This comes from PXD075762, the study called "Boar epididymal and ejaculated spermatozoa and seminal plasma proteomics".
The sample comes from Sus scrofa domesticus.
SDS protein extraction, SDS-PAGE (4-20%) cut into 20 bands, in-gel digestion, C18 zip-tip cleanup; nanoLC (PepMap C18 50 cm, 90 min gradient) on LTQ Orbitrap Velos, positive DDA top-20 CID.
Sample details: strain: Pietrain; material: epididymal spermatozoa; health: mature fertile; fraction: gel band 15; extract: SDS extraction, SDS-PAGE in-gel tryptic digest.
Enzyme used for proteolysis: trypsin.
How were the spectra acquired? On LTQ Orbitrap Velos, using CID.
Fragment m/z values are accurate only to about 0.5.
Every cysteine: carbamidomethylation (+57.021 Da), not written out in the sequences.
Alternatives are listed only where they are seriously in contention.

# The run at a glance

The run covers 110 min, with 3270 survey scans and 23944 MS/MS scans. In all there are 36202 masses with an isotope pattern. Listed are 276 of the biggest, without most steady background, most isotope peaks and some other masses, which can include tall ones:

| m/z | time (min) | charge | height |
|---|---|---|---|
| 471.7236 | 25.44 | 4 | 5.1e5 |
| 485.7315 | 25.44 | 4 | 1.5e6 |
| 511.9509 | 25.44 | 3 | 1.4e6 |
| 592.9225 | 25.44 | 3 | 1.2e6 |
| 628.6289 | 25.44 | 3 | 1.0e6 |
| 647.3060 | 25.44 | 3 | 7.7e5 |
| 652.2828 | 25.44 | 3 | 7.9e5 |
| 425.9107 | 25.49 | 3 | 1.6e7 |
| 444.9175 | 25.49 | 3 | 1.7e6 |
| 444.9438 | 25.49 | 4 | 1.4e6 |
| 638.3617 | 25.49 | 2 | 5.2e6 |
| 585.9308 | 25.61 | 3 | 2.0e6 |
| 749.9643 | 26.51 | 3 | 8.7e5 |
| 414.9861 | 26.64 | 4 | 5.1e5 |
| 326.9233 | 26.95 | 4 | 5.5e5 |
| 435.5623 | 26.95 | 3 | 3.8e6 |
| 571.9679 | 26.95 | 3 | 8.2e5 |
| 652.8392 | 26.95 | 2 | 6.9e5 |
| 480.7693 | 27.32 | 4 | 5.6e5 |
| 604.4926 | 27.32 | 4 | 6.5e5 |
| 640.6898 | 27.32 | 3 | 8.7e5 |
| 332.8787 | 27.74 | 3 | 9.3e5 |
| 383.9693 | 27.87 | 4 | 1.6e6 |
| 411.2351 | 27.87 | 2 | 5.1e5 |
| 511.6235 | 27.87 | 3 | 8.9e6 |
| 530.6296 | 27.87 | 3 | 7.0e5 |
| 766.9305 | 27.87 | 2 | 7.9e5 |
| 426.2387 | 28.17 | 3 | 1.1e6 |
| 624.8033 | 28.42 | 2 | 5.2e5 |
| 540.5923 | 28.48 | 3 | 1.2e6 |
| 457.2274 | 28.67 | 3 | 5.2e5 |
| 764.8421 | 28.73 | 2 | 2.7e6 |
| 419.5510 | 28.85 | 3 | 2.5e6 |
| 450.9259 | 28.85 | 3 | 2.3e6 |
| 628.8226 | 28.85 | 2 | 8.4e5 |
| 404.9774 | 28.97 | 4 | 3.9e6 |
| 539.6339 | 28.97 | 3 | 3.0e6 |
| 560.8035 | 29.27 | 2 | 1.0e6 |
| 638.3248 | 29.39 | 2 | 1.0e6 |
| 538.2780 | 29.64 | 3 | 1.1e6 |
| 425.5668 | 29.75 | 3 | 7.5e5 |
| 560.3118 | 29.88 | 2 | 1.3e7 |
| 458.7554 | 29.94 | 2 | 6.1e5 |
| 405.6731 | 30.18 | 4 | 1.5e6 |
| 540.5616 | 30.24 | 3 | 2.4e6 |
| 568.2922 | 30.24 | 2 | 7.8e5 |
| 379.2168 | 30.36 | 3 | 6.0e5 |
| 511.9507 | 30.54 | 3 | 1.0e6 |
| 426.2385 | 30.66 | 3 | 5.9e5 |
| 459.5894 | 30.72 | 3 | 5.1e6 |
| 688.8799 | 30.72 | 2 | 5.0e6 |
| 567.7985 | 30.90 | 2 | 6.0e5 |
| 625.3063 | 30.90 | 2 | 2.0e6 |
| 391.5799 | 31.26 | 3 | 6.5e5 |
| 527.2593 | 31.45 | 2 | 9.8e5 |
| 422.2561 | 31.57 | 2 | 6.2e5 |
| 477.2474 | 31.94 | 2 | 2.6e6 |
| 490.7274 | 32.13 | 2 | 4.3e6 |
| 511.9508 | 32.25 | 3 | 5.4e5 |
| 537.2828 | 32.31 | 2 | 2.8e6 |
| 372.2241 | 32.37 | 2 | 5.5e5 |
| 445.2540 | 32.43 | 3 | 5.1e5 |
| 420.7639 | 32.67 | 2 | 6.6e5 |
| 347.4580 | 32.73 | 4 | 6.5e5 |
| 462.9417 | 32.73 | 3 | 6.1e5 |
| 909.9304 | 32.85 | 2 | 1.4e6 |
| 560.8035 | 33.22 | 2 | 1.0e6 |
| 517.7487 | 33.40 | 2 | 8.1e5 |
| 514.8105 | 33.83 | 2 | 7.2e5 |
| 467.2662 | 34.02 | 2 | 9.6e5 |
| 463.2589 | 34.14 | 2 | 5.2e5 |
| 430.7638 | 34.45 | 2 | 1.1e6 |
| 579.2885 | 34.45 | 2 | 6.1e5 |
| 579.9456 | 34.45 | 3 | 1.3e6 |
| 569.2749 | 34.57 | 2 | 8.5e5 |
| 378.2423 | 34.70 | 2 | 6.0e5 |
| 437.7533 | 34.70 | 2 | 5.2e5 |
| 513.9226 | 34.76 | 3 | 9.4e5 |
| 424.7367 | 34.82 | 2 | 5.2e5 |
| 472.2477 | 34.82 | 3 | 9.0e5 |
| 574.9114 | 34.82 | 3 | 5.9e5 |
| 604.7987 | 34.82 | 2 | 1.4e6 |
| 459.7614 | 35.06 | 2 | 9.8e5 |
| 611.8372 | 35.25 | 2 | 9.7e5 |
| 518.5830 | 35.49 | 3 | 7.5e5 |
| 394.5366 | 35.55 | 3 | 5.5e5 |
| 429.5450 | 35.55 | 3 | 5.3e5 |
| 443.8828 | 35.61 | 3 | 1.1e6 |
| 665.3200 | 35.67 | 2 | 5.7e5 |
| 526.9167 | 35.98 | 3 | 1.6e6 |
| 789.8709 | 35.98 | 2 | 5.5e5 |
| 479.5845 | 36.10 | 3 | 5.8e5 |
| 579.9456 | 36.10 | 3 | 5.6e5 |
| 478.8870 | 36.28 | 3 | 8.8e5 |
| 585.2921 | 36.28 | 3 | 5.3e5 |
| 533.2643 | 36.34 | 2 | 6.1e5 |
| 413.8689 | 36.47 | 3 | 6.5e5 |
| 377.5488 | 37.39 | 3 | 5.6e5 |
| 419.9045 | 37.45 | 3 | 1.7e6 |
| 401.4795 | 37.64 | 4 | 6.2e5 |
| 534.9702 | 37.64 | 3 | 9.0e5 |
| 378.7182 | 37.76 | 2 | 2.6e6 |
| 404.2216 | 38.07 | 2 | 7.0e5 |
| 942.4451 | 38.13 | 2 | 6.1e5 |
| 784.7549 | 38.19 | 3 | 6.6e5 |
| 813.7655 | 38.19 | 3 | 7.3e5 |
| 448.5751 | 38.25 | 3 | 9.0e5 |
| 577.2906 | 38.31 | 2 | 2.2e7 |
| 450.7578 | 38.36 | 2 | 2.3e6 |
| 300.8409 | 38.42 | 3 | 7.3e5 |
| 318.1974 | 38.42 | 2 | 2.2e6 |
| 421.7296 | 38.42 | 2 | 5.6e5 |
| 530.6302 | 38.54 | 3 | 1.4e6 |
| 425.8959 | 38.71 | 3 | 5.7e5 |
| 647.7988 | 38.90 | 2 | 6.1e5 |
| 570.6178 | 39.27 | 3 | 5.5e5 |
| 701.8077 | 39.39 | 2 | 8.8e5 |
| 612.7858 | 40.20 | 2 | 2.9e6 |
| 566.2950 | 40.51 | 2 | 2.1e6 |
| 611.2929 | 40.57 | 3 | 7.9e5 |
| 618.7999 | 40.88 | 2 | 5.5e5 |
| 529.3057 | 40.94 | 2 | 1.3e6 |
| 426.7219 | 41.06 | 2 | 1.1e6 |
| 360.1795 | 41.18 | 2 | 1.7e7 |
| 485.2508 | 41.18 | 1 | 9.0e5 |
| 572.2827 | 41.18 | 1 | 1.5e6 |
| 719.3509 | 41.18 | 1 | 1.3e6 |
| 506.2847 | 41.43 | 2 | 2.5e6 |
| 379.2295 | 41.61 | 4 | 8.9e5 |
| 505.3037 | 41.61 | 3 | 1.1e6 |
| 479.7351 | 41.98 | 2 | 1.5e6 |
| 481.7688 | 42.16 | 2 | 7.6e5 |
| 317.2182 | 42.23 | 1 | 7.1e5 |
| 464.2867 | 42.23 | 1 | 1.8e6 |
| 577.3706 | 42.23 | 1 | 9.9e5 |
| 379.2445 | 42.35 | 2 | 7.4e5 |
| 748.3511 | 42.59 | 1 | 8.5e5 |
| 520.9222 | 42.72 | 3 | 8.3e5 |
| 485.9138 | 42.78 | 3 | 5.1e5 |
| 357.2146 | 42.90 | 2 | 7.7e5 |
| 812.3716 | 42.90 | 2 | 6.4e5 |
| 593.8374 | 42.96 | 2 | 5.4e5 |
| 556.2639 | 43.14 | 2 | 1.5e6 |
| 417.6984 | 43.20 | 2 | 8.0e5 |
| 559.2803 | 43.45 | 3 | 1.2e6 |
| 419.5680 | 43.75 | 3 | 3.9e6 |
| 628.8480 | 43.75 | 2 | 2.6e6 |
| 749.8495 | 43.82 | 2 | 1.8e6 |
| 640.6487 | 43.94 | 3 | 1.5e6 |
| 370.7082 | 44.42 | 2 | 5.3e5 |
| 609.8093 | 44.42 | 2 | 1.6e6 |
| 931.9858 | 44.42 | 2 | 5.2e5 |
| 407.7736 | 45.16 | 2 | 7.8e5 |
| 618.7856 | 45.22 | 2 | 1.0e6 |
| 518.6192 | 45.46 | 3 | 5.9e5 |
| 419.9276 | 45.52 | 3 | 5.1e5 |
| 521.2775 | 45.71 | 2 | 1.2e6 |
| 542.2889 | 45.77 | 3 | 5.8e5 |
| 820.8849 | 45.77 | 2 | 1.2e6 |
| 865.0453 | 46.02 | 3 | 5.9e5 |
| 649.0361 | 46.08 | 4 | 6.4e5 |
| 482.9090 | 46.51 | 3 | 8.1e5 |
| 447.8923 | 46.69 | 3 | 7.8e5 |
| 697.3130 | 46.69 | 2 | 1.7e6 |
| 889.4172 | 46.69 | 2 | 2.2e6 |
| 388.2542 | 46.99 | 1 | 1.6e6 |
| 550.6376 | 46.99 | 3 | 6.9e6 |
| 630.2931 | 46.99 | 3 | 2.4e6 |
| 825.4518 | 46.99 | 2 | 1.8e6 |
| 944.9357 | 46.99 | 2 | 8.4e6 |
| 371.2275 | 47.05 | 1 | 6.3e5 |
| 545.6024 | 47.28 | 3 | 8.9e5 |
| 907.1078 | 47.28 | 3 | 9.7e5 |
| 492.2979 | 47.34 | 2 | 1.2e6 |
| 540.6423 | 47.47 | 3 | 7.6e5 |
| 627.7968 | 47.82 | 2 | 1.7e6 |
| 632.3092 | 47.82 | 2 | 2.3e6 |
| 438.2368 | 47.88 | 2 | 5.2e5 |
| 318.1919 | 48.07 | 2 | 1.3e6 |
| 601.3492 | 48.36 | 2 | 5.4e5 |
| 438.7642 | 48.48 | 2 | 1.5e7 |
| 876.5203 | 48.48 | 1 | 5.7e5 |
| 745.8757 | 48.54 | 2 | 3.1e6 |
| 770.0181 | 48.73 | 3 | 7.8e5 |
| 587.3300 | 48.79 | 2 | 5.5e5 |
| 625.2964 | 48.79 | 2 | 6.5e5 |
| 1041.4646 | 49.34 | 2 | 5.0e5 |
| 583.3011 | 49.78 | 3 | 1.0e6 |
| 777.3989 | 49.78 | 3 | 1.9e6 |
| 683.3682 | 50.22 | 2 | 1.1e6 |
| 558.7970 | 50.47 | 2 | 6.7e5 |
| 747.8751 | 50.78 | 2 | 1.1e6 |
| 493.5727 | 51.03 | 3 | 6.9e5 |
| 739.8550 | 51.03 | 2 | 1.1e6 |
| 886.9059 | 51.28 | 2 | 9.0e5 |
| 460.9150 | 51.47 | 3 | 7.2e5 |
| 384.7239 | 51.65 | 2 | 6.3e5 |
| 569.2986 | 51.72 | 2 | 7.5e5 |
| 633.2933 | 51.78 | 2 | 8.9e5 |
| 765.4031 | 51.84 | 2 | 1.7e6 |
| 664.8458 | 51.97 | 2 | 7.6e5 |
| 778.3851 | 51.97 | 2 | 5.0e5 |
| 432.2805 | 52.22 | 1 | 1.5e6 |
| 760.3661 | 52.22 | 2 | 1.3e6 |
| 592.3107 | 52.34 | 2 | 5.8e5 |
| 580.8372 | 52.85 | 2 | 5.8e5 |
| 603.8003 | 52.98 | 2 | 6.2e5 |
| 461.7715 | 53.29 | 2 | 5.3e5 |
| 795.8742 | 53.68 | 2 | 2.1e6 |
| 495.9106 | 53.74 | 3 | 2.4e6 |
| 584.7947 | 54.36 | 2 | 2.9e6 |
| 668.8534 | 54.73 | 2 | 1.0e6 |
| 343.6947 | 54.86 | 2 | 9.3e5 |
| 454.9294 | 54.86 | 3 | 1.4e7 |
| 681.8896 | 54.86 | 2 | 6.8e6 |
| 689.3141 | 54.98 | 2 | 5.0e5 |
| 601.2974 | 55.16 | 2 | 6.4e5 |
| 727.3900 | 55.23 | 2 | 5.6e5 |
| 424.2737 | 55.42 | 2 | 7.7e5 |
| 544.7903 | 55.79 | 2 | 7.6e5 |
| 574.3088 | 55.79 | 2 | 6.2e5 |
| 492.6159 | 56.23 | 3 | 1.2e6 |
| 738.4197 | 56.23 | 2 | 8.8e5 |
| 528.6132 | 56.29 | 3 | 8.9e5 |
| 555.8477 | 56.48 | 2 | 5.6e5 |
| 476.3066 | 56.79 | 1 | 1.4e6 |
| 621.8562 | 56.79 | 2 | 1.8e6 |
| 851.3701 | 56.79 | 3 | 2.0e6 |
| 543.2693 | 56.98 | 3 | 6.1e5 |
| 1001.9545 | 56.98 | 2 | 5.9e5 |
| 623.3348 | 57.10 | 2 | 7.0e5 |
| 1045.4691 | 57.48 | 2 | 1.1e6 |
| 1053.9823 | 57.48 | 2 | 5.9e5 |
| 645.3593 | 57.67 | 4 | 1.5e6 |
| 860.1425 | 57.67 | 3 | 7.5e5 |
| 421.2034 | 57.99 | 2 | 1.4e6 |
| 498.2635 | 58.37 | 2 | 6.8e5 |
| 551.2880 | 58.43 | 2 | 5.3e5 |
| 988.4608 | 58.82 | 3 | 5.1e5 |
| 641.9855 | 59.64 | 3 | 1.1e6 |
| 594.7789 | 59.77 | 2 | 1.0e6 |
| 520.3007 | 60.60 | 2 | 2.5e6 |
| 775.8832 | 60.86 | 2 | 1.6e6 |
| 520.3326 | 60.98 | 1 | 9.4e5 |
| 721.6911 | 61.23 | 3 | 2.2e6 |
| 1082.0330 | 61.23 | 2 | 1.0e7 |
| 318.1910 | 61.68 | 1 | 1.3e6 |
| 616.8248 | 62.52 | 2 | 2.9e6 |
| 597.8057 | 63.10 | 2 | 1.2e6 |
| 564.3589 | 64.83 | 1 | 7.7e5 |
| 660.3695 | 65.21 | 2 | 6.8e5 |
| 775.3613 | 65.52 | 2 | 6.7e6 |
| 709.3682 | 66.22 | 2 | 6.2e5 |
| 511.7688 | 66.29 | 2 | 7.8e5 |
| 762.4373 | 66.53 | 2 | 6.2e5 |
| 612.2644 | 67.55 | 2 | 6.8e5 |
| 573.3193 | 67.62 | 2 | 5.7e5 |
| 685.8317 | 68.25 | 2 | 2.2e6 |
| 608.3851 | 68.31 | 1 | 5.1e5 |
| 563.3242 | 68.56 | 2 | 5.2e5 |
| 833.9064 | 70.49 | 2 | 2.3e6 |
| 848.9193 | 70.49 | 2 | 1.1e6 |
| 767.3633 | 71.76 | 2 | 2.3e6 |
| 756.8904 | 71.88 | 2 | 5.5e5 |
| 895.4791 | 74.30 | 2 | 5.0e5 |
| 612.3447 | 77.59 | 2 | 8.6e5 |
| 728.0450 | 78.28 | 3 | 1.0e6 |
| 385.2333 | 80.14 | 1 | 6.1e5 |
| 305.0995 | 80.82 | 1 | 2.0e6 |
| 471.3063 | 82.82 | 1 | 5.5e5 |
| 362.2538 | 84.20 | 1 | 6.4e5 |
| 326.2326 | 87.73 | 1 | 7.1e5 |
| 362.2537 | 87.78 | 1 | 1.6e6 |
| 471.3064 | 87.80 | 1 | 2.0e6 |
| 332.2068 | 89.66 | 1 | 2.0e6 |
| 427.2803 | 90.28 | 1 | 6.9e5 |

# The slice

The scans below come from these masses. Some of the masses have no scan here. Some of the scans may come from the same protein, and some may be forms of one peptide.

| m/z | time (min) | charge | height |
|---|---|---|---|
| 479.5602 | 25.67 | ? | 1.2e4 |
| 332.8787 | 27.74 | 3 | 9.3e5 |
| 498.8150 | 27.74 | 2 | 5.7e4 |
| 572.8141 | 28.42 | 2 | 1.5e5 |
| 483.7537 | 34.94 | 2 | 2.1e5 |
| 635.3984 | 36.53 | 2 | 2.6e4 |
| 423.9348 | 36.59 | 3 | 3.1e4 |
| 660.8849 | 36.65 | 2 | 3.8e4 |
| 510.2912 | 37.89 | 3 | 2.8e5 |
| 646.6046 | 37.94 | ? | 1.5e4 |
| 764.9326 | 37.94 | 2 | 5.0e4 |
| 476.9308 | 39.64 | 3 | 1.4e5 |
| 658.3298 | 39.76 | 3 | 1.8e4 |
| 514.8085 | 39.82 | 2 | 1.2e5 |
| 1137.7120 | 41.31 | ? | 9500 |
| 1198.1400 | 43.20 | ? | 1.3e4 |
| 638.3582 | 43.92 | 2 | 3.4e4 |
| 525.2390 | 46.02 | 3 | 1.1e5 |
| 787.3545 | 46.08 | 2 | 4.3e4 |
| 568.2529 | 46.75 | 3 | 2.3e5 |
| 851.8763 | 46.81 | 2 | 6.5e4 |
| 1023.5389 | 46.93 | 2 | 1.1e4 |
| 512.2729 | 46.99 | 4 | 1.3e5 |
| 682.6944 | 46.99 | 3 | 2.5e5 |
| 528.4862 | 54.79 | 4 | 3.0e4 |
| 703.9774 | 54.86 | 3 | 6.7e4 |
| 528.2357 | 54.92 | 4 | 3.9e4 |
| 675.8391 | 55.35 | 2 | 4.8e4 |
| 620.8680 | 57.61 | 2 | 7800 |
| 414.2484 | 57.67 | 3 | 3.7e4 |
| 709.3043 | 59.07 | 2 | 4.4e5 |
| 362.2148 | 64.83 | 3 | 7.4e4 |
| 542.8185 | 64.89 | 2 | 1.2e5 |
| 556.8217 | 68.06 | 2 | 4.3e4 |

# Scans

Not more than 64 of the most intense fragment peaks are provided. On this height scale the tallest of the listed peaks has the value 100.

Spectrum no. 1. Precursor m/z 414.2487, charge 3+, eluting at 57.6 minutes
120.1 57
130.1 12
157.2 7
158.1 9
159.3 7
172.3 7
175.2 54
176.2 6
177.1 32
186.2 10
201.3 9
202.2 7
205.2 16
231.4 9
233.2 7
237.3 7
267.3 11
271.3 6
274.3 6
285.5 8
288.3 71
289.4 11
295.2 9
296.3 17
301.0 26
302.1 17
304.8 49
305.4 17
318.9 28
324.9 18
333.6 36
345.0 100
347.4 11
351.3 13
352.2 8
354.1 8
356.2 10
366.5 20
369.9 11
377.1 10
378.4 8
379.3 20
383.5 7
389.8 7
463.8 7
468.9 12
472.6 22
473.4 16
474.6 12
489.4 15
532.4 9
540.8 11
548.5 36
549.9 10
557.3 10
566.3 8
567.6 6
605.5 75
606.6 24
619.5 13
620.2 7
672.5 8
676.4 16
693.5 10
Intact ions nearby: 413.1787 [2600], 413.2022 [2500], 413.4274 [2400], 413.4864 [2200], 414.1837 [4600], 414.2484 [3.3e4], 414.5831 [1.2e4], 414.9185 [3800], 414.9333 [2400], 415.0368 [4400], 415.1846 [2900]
Interpretation: KRGFFGFLLR (99%)
From: Leucine-rich repeat-containing protein 37A2 (LOC100626147, A0A287B9V6)
Annotation:
605.5	y5
288.3	y2
120.1	imm(F)
175.2	y1
548.5	y4
318.9	b5++ or b8+++
606.6	y5 M+1
489.4	b4
267.3	b2-H2O
347.4	b6++
557.3	y9++
377.1	y6++
693.5	b6
201.3	y3++
157.2	y1-H2O
383.5	y3-H2O
271.3	y2-NH3

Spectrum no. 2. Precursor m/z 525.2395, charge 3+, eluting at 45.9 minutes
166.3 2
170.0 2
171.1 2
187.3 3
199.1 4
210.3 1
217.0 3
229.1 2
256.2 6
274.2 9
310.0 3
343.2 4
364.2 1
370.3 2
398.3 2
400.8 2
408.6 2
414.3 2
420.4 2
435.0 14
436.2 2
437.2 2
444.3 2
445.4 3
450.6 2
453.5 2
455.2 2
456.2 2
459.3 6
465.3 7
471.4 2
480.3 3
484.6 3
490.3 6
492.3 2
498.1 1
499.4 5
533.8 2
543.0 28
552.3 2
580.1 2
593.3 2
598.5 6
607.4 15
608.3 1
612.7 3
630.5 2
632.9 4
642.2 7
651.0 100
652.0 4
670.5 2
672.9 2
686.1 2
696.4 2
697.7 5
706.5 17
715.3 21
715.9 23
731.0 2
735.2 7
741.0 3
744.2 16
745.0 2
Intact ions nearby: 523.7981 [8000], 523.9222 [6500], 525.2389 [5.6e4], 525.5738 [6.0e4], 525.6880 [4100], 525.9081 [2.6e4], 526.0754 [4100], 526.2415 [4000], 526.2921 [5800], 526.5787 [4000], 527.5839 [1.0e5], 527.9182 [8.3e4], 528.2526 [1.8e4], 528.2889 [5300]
Interpretation: SGESESEGFFWRR (99%)
From: Leucine-rich repeat-containing protein 37A2 (LOC100626147, A0A287B9V6)
Annotation:
651.0	y10++
543.0	y8++
715.3	y11++
706.5	b7 or y11-H2O++
744.2	y12++
607.4	y9++
435.0	y6++
274.2	b3
256.2	b3-H2O
490.3	b5
343.2	b4-H2O

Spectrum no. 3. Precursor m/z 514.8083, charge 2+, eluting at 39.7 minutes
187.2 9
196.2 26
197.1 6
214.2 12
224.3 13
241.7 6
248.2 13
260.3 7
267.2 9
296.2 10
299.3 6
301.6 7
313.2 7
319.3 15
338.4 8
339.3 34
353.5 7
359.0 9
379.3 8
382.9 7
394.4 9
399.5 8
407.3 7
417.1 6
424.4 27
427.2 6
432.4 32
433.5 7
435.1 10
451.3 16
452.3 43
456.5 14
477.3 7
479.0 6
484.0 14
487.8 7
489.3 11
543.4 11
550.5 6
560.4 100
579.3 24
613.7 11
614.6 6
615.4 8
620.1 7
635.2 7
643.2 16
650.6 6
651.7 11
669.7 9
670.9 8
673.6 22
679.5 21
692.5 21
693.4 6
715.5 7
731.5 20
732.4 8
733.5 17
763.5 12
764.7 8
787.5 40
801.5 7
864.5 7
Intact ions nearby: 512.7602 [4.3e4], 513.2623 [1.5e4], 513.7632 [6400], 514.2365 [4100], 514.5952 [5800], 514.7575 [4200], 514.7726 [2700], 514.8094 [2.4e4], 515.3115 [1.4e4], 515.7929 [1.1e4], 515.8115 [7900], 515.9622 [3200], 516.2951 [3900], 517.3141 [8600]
Interpretation: QINIQLATK (99%)
From: Voltage-gated hydrogen channel 1 (HVCN1, A0A4X1U1H6)
Annotation:
560.4	y5
452.3	b4-NH3
787.5	y7
339.3	b3-NH3
432.4	y4
579.3	b5-H2O
673.6	y6
692.5	b6-H2O
451.3	b4-H2O
319.3	y3
248.2	y2
214.2	a2
763.5	b7-H2O
543.4	y5-NH3
394.4	y7++
864.5	b8-H2O
433.5	y4 M+1

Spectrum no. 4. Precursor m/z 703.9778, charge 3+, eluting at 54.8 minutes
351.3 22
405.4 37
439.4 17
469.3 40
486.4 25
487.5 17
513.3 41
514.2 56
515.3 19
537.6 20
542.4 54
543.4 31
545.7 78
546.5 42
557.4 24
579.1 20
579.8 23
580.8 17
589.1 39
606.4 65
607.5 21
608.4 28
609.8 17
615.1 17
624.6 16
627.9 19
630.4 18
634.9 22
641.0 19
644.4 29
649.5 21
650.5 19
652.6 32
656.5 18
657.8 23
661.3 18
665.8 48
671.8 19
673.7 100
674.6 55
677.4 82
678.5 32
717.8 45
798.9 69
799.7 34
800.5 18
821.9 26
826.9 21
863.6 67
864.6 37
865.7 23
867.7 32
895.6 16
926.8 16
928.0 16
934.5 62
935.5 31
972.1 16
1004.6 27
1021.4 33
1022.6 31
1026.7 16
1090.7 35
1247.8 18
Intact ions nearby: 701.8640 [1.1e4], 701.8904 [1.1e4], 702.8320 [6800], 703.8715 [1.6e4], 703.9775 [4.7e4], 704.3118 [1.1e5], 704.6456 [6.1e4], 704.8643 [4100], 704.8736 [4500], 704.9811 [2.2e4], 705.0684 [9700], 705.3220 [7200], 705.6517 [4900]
Interpretation: DNFHYWASPEGSLHFM[Oxidation]R (99%)
From: Calicin (CCIN, F1ST87)
Annotation:
677.4	b5
545.7	y9++
798.9	y13++
863.6	y7
606.4	y4
934.5	b7
514.2	b4
665.8	y16+++
717.8	y12++
469.3	y3
589.1	y10++
864.6	y7 M+1
1021.4	b8
867.7	y14++
678.5	b5 M+1
935.5	b7 M+1
607.5	y4 M+1
515.3	b4 M+1
627.9	y15+++
1247.8	y11 or b10
624.6	y11++ or b10++

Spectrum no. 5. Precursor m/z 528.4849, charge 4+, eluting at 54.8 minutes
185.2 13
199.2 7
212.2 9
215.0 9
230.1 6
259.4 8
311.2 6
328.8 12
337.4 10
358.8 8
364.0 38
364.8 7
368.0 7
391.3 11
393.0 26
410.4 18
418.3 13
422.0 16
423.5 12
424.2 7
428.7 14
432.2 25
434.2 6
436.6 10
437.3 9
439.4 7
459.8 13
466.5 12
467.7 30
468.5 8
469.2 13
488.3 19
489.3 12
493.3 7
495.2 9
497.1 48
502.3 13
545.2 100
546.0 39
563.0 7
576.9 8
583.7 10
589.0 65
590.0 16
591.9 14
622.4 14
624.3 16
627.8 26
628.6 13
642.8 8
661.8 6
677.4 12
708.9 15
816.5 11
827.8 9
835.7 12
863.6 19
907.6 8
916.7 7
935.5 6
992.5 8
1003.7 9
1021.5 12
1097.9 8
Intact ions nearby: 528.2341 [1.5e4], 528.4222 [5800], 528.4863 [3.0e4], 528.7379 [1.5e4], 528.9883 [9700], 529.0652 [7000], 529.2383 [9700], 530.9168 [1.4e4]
Interpretation: DNFHYWASPEGSLHFM[Oxidation]R picked at isotope +1 (95%)
From: Calicin (CCIN, F1ST87)
Annotation:
545.2	y9++
589.0	y10++
497.1	y8++
364.0	y9+++
467.7	b7++
863.6	y7 or b6
624.3	b10++ or y11++
469.2	y3
677.4	b5
1021.5	b8
212.2	b2-H2O
992.5	y8
916.7	b7-H2O
230.1	b2

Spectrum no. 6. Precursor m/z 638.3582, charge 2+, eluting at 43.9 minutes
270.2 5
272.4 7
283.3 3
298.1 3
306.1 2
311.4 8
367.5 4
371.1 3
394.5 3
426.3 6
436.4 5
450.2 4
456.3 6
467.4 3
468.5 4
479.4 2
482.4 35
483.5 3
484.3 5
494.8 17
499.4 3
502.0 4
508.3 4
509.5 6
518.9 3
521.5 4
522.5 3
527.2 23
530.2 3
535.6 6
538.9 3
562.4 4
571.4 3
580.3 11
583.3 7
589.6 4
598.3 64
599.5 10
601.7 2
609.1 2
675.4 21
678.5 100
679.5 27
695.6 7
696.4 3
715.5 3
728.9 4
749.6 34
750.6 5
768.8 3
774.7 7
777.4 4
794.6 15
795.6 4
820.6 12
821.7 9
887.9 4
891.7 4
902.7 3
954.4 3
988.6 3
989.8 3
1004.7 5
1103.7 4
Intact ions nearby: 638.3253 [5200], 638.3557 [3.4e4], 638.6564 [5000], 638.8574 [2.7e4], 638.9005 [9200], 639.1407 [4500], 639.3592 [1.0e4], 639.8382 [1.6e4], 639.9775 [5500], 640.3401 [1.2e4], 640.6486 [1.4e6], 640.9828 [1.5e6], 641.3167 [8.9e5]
Interpretation: ATDPAAAPVPLPR (99%)
From: Voltage-gated hydrogen channel 1 (HVCN1, A0A4X1U1H6)
Annotation:
678.5	y6
598.3	b7
482.4	y4
749.6	y7
679.5	y6 M+1
527.2	b6
494.8	y10++
794.6	b9
820.6	y8
580.3	b7-H2O
599.5	b7 M+1
272.4	y2
456.3	b5
750.6	y7 M+1
1004.7	b11
270.2	b3-H2O
795.6	b9 M+1
1103.7	y11
988.6	y10
483.5	y4 M+1

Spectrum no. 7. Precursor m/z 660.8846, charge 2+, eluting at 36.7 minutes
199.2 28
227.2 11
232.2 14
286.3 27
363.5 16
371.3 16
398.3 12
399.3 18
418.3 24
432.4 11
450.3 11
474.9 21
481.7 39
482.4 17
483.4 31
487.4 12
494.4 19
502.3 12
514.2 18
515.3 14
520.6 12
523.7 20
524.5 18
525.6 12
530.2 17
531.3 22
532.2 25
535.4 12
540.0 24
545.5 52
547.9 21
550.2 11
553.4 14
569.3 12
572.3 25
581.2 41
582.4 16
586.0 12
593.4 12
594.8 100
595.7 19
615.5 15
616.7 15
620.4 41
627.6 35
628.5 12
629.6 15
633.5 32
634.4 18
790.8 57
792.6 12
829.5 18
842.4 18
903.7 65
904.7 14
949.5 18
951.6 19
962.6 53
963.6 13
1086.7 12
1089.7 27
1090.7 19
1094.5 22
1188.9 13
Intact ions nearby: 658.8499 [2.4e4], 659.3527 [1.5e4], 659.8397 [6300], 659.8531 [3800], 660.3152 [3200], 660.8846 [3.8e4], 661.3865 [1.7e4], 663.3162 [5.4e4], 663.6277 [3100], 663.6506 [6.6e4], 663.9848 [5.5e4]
Interpretation: LLKQHGLLGEVN (99%)
From: Voltage-gated hydrogen channel 1 (HVCN1, A0A4X1U1H6)
Annotation:
903.7	b8
790.8	b7
545.5	b10++
620.4	b5
483.4	b4
199.2	a2
1089.7	b10
418.3	y4
531.3	y5
1094.5	y10
547.9	y10++
1090.7	b10 M+1
514.2	y5-NH3
949.5	y9-NH3
232.2	y2
904.7	b8 M+1
1188.9	b11
227.2	b2

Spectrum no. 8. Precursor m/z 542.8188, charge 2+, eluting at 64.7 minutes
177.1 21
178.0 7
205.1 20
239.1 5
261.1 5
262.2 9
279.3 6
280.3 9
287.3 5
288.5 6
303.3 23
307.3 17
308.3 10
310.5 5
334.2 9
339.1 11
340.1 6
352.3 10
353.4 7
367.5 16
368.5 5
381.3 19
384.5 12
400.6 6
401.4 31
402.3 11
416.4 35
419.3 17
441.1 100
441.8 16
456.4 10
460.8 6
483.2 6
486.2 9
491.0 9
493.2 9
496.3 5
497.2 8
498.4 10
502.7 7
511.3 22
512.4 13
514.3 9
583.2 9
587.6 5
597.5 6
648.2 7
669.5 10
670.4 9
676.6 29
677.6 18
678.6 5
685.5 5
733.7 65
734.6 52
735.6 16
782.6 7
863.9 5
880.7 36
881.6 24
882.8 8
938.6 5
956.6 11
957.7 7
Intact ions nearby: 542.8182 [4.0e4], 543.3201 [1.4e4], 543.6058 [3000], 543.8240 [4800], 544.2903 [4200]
Interpretation: GFFGFLLRK (99%)
From: Leucine-rich repeat-containing protein 37A2 (LOC100626147, A0A287B9V6)
Annotation:
441.1	y7++
733.7	y6
880.7	y7
416.4	y3
676.6	y5
881.6	y7 M+1
303.3	y2
177.1	a2
205.1	b2
381.3	a4
367.5	y6++
339.1	y5++
352.3	b3
669.5	b6
334.2	b3-H2O
782.6	b7
938.6	b8

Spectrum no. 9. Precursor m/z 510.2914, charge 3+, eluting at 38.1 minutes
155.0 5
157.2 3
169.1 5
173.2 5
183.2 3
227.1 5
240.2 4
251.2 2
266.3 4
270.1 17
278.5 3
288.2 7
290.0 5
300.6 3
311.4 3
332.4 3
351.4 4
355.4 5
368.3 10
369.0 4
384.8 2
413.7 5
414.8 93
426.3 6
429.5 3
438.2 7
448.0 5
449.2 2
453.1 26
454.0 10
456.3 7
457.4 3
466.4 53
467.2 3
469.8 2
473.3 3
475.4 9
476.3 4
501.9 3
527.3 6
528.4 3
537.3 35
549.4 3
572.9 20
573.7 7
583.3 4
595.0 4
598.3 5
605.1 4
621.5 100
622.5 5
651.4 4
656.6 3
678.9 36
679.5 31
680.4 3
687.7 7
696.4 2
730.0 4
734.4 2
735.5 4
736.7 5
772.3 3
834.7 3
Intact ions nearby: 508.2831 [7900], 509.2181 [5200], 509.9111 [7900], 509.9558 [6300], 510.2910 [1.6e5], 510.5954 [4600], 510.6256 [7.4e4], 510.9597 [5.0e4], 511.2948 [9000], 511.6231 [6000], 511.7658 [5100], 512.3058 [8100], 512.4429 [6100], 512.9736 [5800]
Compared with scan 6, the neutral mass is about 253.15 Da heavier. Recurring here: scan 6's b5, b6 and b7. Shifted by that mass, divided by the ion's charge: that scan's y4 to 735.5 (y6 here), y10++ to 621.5 (y12++ here).
Interpretation: ATDPAAAPVPLPRPR (99%)
From: Voltage-gated hydrogen channel 1 (HVCN1, A0A4X1U1H6)
Annotation:
621.5	y12++
414.8	y12+++
466.4	y8++
678.9	y13++
537.3	y10++
453.1	y13+++
572.9	y11++
270.1	b3-H2O
368.3	y6++ or b4-NH3
456.3	b5
288.2	b3
527.3	b6
173.2	b2
598.3	b7
735.5	y6
457.4	b5 M+1
834.7	y7
528.4	b6 M+1

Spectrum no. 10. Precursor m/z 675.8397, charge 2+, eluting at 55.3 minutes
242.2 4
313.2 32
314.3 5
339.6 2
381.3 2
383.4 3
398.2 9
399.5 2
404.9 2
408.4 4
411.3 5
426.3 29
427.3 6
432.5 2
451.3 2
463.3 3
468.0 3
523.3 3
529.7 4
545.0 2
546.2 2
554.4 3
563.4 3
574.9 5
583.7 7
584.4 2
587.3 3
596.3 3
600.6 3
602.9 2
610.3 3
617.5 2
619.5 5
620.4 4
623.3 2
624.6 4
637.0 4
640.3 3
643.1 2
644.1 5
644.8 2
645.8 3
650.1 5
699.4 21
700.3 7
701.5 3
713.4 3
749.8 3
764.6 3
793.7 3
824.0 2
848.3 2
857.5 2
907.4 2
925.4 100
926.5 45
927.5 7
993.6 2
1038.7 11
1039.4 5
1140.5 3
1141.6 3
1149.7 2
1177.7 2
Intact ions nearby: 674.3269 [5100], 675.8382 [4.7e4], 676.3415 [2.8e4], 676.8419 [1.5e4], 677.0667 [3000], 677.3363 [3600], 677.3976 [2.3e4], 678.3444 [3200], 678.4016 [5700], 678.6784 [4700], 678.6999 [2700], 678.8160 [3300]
Interpretation: ALQLPEPGLEM[Oxidation]H (99%)
From: Transmembrane protein 126A (TMEM126A, I3LJK4)
Annotation:
925.4	y8
926.5	y8 M+1
313.2	b3
426.3	b4
699.4	y6
1038.7	y9
398.2	a4
700.3	y6 M+1
427.3	b4 M+1
408.4	b4-H2O
463.3	y8++
523.3	b5
907.4	y8-H2O
1177.7	b11-H2O

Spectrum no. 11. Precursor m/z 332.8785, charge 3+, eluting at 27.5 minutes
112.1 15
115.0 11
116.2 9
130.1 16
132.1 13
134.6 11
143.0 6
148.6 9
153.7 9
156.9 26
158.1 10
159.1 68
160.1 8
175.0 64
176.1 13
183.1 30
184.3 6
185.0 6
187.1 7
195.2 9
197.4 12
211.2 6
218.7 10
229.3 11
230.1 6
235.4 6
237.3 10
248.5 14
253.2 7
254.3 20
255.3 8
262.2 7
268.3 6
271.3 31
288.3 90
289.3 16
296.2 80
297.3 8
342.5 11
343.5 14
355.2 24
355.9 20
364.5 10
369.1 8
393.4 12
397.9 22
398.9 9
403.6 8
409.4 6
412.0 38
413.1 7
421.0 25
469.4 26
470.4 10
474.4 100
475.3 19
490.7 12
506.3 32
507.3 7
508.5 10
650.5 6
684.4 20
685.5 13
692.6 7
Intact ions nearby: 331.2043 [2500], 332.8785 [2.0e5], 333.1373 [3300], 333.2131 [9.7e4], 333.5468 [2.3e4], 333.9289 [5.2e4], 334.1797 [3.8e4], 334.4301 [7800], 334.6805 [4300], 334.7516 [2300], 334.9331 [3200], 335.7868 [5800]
Interpretation: RRPLWLR (99%)
From: a variant or close relative of Leucine-rich repeat-containing protein 37A2 (LOC100626147, A0A287B9V6)
Annotation:
474.4	y3
288.3	y2
296.2	b2-NH3
159.1	imm(W)
175.0	y1
412.0	b6++
421.0	y6++
355.2	b5++
684.4	y5
475.3	y3 M+1
393.4	b3-NH3
262.2	b4++
253.2	b4-H2O++

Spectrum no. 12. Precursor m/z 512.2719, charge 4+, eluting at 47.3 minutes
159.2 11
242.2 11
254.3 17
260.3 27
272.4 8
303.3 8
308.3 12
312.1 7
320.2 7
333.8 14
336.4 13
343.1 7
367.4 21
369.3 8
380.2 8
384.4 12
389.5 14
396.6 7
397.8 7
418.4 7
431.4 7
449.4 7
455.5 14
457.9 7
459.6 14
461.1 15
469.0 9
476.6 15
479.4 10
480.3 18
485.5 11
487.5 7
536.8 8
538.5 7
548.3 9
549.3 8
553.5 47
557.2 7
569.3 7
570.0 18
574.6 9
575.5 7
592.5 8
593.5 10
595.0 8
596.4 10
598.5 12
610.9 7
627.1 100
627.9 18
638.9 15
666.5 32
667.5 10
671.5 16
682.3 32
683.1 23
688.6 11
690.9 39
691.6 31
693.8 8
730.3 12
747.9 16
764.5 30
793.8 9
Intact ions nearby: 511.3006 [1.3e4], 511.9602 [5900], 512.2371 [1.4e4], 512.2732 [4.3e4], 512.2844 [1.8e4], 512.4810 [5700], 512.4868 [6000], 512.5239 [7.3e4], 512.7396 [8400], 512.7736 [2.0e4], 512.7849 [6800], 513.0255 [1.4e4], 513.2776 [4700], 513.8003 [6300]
Interpretation: RPLWLQDM[Oxidation]YRPLNATR (99%)
From: Leucine-rich repeat-containing protein 37A2 (LOC100626147, A0A287B9V6)
Annotation:
627.1	y10++
553.5	b4
690.9	y11++
666.5	b5
367.4	b3
254.3	b2
747.9	y12++
671.5	y6
461.1	y11+++ or y4
333.8	b5++
459.6	b10+++
336.4	y6++
688.6	b10++
159.2	imm(W)
667.5	b5 M+1
793.8	b12++
574.6	y5
380.2	y9+++
397.8	b6++
569.3	y9++

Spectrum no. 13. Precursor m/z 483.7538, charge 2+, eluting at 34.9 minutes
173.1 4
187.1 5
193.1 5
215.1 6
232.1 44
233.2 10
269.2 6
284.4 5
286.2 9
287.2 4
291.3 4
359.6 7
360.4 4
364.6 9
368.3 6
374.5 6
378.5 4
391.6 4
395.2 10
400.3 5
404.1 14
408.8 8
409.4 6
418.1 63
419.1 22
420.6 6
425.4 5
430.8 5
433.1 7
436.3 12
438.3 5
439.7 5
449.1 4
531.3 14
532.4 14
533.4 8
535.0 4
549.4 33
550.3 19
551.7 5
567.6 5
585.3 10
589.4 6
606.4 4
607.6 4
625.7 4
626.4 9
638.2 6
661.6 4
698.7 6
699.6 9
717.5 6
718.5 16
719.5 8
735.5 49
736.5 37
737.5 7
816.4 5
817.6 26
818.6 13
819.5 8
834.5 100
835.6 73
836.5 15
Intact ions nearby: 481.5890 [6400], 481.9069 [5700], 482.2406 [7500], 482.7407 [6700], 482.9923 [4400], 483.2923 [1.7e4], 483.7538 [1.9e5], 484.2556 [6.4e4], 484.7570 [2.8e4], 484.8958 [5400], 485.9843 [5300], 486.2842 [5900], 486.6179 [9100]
Compared with scan 7, the neutral mass is about 354.26 Da lighter. Shared peaks include that scan's y2 and y5. Moved by the same mass: scan 7's b7 to 436.3 (b4 here), b8 to 549.4 (b5 here), b10 to 735.5 (b7 here), b11 to 834.5 (b8 here).
Interpretation: QHGLLGEVN (99%)
From: Voltage-gated hydrogen channel 1 (HVCN1, A0A4X1U1H6)
Annotation:
834.5	b8
418.1	y4 or b8++
735.5	b7
232.1	y2
549.4	b5
817.6	b8-NH3
718.5	b7-NH3
532.4	b5-NH3
531.3	y5
818.6	b8-NH3 M+1
436.3	b4
626.4	y6-H2O
719.5	b7-NH3 M+1
215.1	y2-NH3
589.4	b6-NH3
717.5	b7-H2O
400.3	y4-H2O
816.4	b8-H2O
606.4	b6

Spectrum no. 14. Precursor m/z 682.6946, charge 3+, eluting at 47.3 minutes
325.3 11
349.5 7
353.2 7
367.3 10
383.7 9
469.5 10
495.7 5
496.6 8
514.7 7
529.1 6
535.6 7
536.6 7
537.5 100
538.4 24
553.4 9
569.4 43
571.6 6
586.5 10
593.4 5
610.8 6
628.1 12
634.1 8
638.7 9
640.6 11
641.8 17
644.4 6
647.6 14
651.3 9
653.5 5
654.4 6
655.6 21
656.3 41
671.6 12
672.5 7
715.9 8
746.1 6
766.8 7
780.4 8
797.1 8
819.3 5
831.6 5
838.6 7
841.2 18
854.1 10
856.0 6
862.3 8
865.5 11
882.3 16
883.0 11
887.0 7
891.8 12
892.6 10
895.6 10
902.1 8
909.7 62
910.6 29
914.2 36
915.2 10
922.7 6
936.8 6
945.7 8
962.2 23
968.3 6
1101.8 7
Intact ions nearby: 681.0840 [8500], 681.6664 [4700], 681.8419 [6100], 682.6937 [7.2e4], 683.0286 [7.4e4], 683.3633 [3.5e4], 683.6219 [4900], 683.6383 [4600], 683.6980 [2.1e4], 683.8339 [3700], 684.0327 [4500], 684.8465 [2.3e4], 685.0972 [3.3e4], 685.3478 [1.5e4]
Same neutral mass as scan 12, at another charge and at about the same time. Shared peaks include that scan's b3, b4, y6 and y9++.
Interpretation: RPLWLQDM[Oxidation]YRPLNATR (99%)
From: Leucine-rich repeat-containing protein 37A2 (LOC100626147, A0A287B9V6)
Annotation:
909.7	b7
569.4	y9++
910.6	b7 M+1
671.6	y6
367.3	b3
553.4	b4
945.7	y15++
654.4	y6-NH3
529.1	b8++

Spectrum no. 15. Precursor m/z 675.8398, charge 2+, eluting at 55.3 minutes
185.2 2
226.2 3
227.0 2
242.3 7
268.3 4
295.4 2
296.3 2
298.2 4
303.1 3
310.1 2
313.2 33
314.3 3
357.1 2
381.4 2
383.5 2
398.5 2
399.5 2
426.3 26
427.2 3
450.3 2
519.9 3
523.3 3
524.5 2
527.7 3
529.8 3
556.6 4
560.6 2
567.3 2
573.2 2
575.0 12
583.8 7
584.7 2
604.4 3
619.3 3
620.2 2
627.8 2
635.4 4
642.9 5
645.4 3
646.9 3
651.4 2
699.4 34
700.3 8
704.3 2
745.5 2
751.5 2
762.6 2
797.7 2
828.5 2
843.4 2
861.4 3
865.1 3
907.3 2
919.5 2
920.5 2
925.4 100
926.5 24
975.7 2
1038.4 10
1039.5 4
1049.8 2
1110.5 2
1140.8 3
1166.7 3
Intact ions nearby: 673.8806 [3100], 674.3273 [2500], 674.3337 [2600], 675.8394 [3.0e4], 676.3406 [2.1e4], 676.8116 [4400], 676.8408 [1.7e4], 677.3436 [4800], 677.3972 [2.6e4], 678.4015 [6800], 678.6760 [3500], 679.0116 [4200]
The same precursor as scan 10 and at about the same time. Shared peaks include scan 10's b3, b4, b5, y6, y8 and y9.
Interpretation: ALQLPEPGLEM[Oxidation]H (99%)
From: Transmembrane protein 126A (TMEM126A, I3LJK4)
Annotation:
925.4	y8
699.4	y6
313.2	b3
426.3	b4
926.5	y8 M+1
575.0	y10-H2O++
1038.4	y9
700.3	y6 M+1
583.8	y10++
1039.5	y9 M+1
635.4	b6-NH3
523.3	b5
519.9	y9++
303.1	y2
1166.7	y10
427.2	b4 M+1
185.2	b2
919.5	b9

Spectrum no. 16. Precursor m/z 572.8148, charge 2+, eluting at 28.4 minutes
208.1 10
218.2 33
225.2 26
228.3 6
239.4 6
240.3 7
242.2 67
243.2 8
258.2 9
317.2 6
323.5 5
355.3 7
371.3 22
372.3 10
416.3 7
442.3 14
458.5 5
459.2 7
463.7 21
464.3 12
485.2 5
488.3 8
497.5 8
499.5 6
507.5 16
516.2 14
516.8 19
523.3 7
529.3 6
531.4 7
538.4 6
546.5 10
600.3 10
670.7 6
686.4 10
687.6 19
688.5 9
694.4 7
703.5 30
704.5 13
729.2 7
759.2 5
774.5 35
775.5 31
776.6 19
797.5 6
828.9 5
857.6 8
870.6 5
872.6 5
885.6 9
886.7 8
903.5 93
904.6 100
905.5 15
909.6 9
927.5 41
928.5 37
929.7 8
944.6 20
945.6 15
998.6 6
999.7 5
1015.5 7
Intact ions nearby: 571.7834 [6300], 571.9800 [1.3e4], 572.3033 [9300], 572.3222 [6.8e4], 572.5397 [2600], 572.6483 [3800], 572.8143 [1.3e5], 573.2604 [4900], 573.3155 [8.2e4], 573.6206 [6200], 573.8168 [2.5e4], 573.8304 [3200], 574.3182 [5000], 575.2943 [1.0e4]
Interpretation: IQEAGTEVVKA (99%)
From: Malate dehydrogenase, mitochondrial (MDH2, P00346)
Annotation:
903.5	y9
242.2	b2
927.5	b9
774.5	y8
218.2	y2
703.5	y7
225.2	b2-NH3
371.3	b3
507.5	y10-H2O++
442.3	b4
704.5	y7 M+1
686.4	y7-NH3
600.3	b6
909.6	b9-H2O
416.3	y4
729.2	b7
317.2	y3

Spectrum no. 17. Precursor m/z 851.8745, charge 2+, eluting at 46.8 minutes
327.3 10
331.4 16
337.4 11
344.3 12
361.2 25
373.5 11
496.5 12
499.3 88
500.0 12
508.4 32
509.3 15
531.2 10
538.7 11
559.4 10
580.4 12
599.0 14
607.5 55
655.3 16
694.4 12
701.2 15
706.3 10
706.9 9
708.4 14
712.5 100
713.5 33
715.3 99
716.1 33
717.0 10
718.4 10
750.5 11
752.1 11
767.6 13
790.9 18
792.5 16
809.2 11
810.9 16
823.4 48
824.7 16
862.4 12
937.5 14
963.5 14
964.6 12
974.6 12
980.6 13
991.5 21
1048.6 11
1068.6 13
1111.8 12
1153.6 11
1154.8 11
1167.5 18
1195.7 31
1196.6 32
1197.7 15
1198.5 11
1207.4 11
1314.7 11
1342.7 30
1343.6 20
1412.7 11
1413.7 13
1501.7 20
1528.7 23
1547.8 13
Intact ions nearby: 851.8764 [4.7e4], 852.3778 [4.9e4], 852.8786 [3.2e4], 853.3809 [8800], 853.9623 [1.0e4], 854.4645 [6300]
Interpretation: SGESESEREGFFWR (99%)
From: a variant or close relative of Leucine-rich repeat-containing protein 37A2 (LOC100626147, A0A287B9V6)
Annotation:
712.5	y5
715.3	y11++
499.3	y7++
607.5	y9++
823.4	y6-H2O
713.5	y5 M+1
1196.6	y9-NH3
508.4	y3
1195.7	b11
1342.7	y10
361.2	b4 or y2
1528.7	b13
991.5	b9
1343.6	y10 M+1
1167.5	a11
655.3	y4
1197.7	y9-NH3 M+1
509.3	y3 M+1
963.5	a9
694.4	y5-H2O
862.4	b8
1412.7	y11-NH3
1048.6	b10
706.3	b7

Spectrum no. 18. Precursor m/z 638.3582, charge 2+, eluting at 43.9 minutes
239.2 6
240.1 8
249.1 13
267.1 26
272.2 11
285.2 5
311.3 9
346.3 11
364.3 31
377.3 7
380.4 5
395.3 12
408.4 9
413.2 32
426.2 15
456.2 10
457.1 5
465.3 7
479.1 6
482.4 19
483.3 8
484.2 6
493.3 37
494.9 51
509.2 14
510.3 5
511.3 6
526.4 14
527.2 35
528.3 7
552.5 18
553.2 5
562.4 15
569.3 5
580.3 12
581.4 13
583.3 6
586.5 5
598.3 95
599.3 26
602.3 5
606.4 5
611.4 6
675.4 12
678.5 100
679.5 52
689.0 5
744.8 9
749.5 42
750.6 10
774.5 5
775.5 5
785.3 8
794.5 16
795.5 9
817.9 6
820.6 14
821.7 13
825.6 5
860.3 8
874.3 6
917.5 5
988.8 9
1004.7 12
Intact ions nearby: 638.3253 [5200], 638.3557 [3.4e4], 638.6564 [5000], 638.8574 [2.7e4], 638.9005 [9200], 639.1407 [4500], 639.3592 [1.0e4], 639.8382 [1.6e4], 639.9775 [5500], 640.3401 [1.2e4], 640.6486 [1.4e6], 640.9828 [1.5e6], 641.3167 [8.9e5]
The same precursor as scan 6 and at about the same time. Recurring here: scan 6's b11, y2, y4, y6, y7, y8, y10 and y10++.
Interpretation: ATDPAAAPVPLPR (99%)
From: Voltage-gated hydrogen channel 1 (HVCN1, A0A4X1U1H6)
Annotation:
678.5	y6
598.3	b7
679.5	y6 M+1
494.9	y10++
749.5	y7
527.2	b6
599.3	b7 M+1
482.4	y4
552.5	y11++
794.5	b9
509.2	b6-H2O
820.6	y8
581.4	y5
580.3	b7-H2O
1004.7	b11
272.2	y2
750.6	y7 M+1
456.2	b5
988.8	y10
795.5	b9 M+1
483.3	y4 M+1
528.3	b6 M+1
465.3	y4-NH3
510.3	b6-H2O M+1

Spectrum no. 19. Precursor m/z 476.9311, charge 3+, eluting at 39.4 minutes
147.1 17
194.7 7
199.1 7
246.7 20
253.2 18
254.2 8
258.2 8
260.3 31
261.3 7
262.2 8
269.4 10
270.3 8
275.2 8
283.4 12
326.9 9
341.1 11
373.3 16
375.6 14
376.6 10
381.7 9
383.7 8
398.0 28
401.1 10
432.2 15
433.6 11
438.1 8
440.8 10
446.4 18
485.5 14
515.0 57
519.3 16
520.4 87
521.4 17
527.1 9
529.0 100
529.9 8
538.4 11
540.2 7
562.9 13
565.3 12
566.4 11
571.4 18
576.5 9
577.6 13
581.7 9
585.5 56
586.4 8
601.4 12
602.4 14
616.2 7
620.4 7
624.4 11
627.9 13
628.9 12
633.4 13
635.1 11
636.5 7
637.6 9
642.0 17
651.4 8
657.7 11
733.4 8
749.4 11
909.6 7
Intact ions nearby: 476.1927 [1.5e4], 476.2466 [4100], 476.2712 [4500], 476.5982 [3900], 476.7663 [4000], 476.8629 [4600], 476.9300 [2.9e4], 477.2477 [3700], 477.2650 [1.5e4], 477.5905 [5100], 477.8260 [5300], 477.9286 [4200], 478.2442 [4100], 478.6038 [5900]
Interpretation: LRIHCNDFLIK (99%)
From: Calicin (CCIN, F1ST87)
Annotation:
529.0	b8++
520.4	y4 or b4
515.0	y8-H2O++
585.5	b9++
260.3	y2
398.0	b6++
446.4	b7-H2O++ or y7-H2O++
253.2	b2-NH3
147.1	y1
642.0	b10++
373.3	y3
749.4	y6
576.5	b9-H2O++

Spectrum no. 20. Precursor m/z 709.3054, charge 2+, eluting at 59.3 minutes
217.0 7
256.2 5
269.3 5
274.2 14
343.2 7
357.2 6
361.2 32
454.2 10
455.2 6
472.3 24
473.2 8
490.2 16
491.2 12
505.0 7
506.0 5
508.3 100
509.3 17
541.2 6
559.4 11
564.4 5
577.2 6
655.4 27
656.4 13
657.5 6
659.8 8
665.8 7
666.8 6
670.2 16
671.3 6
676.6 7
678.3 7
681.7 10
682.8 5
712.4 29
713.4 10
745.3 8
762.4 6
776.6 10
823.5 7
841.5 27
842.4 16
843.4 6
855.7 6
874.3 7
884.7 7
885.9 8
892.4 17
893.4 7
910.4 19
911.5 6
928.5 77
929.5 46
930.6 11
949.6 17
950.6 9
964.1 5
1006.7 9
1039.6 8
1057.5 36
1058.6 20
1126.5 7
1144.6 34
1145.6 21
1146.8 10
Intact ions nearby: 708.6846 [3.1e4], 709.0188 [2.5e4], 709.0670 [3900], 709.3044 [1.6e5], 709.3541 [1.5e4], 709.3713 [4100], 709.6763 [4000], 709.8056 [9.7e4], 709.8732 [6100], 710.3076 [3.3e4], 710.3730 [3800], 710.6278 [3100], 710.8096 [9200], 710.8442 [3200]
Against scan 2, this peptide measures about 156.10 Da lighter. Recurring here: scan 2's b3 and b5. Shifted by that mass, divided by the ion's charge: scan 2's y12++ to 665.8 (y11++ here).
Interpretation: SGESESEGFFWR (99%)
From: Leucine-rich repeat-containing protein 37A2 (LOC100626147, A0A287B9V6)
Annotation:
508.3	y3
928.5	y7
929.5	y7 M+1
1057.5	y8 or b10
1144.6	y9
361.2	y2
712.4	y5
655.4	y4
841.5	y6
472.3	b5-H2O
1145.6	y9 M+1
910.4	b9
892.4	b9-H2O
509.3	y3 M+1
842.4	y6 M+1
490.2	b5
274.2	b3
656.4	y4 M+1
713.4	y5 M+1
745.3	b8-H2O
823.5	y6-H2O
678.3	a7
1126.5	y9-H2O
665.8	y11++
893.4	b9-H2O M+1
577.2	b6
256.2	b3-H2O

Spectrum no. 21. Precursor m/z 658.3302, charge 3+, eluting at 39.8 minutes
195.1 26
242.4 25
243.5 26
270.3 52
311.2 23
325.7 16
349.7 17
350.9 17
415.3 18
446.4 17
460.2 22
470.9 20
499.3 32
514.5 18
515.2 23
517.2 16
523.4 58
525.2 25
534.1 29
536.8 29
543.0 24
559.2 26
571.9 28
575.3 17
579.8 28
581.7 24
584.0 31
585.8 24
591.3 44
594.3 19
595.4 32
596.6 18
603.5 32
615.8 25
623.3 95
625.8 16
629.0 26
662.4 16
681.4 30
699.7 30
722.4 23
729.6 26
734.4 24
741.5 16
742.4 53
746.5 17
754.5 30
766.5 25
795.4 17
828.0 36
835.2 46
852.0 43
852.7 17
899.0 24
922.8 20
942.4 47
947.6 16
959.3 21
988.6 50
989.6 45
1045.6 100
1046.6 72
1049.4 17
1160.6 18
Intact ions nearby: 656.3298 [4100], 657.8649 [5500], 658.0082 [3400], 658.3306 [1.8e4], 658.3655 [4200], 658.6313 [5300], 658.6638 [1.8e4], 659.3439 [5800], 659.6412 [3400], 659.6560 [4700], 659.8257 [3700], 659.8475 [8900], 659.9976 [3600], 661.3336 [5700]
Interpretation: no reliable match

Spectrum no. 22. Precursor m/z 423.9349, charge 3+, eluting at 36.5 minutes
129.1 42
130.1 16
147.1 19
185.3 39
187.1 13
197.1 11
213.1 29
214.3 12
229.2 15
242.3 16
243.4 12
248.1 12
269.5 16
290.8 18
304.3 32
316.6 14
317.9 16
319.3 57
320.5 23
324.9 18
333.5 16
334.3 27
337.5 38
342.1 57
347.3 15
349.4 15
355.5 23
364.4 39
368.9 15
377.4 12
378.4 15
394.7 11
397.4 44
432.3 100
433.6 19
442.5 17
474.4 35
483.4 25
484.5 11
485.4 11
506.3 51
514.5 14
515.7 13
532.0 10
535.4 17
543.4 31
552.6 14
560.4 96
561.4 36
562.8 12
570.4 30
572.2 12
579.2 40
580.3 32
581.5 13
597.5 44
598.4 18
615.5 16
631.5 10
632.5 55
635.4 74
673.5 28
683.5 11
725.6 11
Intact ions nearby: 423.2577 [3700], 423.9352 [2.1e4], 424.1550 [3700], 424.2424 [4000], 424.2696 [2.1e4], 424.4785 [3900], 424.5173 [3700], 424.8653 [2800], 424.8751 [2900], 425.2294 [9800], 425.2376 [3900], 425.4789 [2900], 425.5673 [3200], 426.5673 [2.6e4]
Relative to scan 3, this peptide measures about 241.18 Da heavier. Shared peaks include that scan's y2, y3, y4, y5 and y6.
Interpretation: LKQINIQLATK (99%)
From: Voltage-gated hydrogen channel 1 (HVCN1, A0A4X1U1H6)
Annotation:
432.3	y4
560.4	y5
319.3	y3
597.5	b5
579.2	y10++
337.5	y6++
561.4	y5 M+1
673.5	y6
483.4	b4
147.1	y1
598.4	b5 M+1
242.3	b2
248.1	y2
484.5	b4 M+1

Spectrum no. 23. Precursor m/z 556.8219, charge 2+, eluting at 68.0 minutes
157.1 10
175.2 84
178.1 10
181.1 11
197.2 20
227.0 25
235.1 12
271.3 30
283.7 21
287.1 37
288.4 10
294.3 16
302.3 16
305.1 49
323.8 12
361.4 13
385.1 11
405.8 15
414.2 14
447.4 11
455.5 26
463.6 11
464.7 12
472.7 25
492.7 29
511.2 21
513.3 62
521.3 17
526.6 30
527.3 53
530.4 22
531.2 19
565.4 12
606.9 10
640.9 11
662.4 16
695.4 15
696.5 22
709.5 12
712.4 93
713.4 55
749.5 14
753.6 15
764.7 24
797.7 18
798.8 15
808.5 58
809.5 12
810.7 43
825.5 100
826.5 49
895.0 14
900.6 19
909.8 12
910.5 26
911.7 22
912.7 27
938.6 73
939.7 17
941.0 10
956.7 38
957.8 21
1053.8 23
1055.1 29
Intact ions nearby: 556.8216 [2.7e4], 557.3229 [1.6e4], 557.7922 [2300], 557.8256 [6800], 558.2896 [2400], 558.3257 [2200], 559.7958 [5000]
Against scan 1, the neutral mass is about 128.10 Da lighter. Shared peaks include that scan's y1. Moved by the same mass: scan 1's b4 to 361.4 (b3 here), b6 to 565.4 (b5 here).
Interpretation: RGFFGFLLR (98%)
From: Leucine-rich repeat-containing protein 37A2 (LOC100626147, A0A287B9V6)
Annotation:
825.5	b7
712.4	b6
175.2	y1
938.6	b8
808.5	b7-NH3
713.4	b6 M+1
826.5	b7 M+1
956.7	y8
957.8	y8 M+1
197.2	b2-NH3
939.7	b8 M+1
695.4	b6-NH3
361.4	b3
565.4	b5
809.5	b7-NH3 M+1

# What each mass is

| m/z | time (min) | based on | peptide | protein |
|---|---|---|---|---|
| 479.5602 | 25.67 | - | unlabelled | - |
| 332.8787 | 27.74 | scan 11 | RRPLWLR | a variant or close relative of Leucine-rich repeat-containing protein 37A2 (A0A287B9V6) |
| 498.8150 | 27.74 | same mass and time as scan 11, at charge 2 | RRPLWLR | a variant or close relative of Leucine-rich repeat-containing protein 37A2 (A0A287B9V6) |
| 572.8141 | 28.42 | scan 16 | IQEAGTEVVKA | MDH2 |
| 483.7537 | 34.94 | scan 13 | QHGLLGEVN | HVCN1 |
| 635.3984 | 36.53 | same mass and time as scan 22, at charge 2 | LKQINIQLATK | HVCN1 |
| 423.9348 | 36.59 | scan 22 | LKQINIQLATK | HVCN1 |
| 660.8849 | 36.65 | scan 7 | LLKQHGLLGEVN | HVCN1 |
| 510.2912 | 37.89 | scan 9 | ATDPAAAPVPLPRPR | HVCN1 |
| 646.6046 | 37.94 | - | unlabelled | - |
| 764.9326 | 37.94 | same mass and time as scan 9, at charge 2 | ATDPAAAPVPLPRPR | HVCN1 |
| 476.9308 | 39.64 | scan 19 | LRIHCNDFLIK | CCIN |
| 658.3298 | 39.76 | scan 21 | unlabelled | - |
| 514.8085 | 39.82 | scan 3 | QINIQLATK | HVCN1 |
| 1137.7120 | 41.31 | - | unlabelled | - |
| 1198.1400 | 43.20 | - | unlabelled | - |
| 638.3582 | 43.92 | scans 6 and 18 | ATDPAAAPVPLPR | HVCN1 |
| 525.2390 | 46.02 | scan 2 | SGESESEGFFWRR | Leucine-rich repeat-containing protein 37A2 (A0A287B9V6) |
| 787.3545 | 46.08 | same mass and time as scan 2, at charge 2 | SGESESEGFFWRR | Leucine-rich repeat-containing protein 37A2 (A0A287B9V6) |
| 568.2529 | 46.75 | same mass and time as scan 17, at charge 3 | SGESESEREGFFWR | a variant or close relative of Leucine-rich repeat-containing protein 37A2 (A0A287B9V6) |
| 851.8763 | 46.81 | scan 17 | SGESESEREGFFWR | a variant or close relative of Leucine-rich repeat-containing protein 37A2 (A0A287B9V6) |
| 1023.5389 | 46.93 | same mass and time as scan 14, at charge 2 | RPLWLQDM[Oxidation]YRPLNATR | Leucine-rich repeat-containing protein 37A2 (A0A287B9V6) |
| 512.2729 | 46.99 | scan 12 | RPLWLQDM[Oxidation]YRPLNATR | Leucine-rich repeat-containing protein 37A2 (A0A287B9V6) |
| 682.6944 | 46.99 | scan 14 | RPLWLQDM[Oxidation]YRPLNATR | Leucine-rich repeat-containing protein 37A2 (A0A287B9V6) |
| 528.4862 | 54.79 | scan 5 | DNFHYWASPEGSLHFM[Oxidation]R picked at isotope +1 | CCIN |
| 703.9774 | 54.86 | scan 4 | DNFHYWASPEGSLHFM[Oxidation]R | CCIN |
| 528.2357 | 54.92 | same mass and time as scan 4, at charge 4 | DNFHYWASPEGSLHFM[Oxidation]R | CCIN |
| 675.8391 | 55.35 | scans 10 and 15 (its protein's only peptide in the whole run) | ALQLPEPGLEM[Oxidation]H | TMEM126A (rests on one peptide) |
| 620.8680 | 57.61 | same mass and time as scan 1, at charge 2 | KRGFFGFLLR | Leucine-rich repeat-containing protein 37A2 (A0A287B9V6) |
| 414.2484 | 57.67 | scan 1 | KRGFFGFLLR | Leucine-rich repeat-containing protein 37A2 (A0A287B9V6) |
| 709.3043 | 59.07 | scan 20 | SGESESEGFFWR | Leucine-rich repeat-containing protein 37A2 (A0A287B9V6) |
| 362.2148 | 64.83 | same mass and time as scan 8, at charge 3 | GFFGFLLRK | Leucine-rich repeat-containing protein 37A2 (A0A287B9V6) |
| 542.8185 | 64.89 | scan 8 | GFFGFLLRK | Leucine-rich repeat-containing protein 37A2 (A0A287B9V6) |
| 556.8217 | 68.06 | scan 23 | RGFFGFLLR | Leucine-rich repeat-containing protein 37A2 (A0A287B9V6) |

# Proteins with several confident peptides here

- Scans 1, 2, 8, 11, 12, 14, 17, 20 and 23: 8 peptides of Leucine-rich repeat-containing protein 37A2 (LOC100626147, A0A287B9V6) or of its close relatives.
- Scans 3, 6, 7, 9, 13, 18 and 22: 6 peptides of Voltage-gated hydrogen channel 1 (HVCN1, A0A4X1U1H6). These scans cover residues 70-84, 230-240 and 261-272 of its 272 residues.
- Scans 4, 5 and 19: 2 peptides of Calicin (CCIN, F1ST87). These scans cover residues 116-126 and 158-174 of its 588 residues.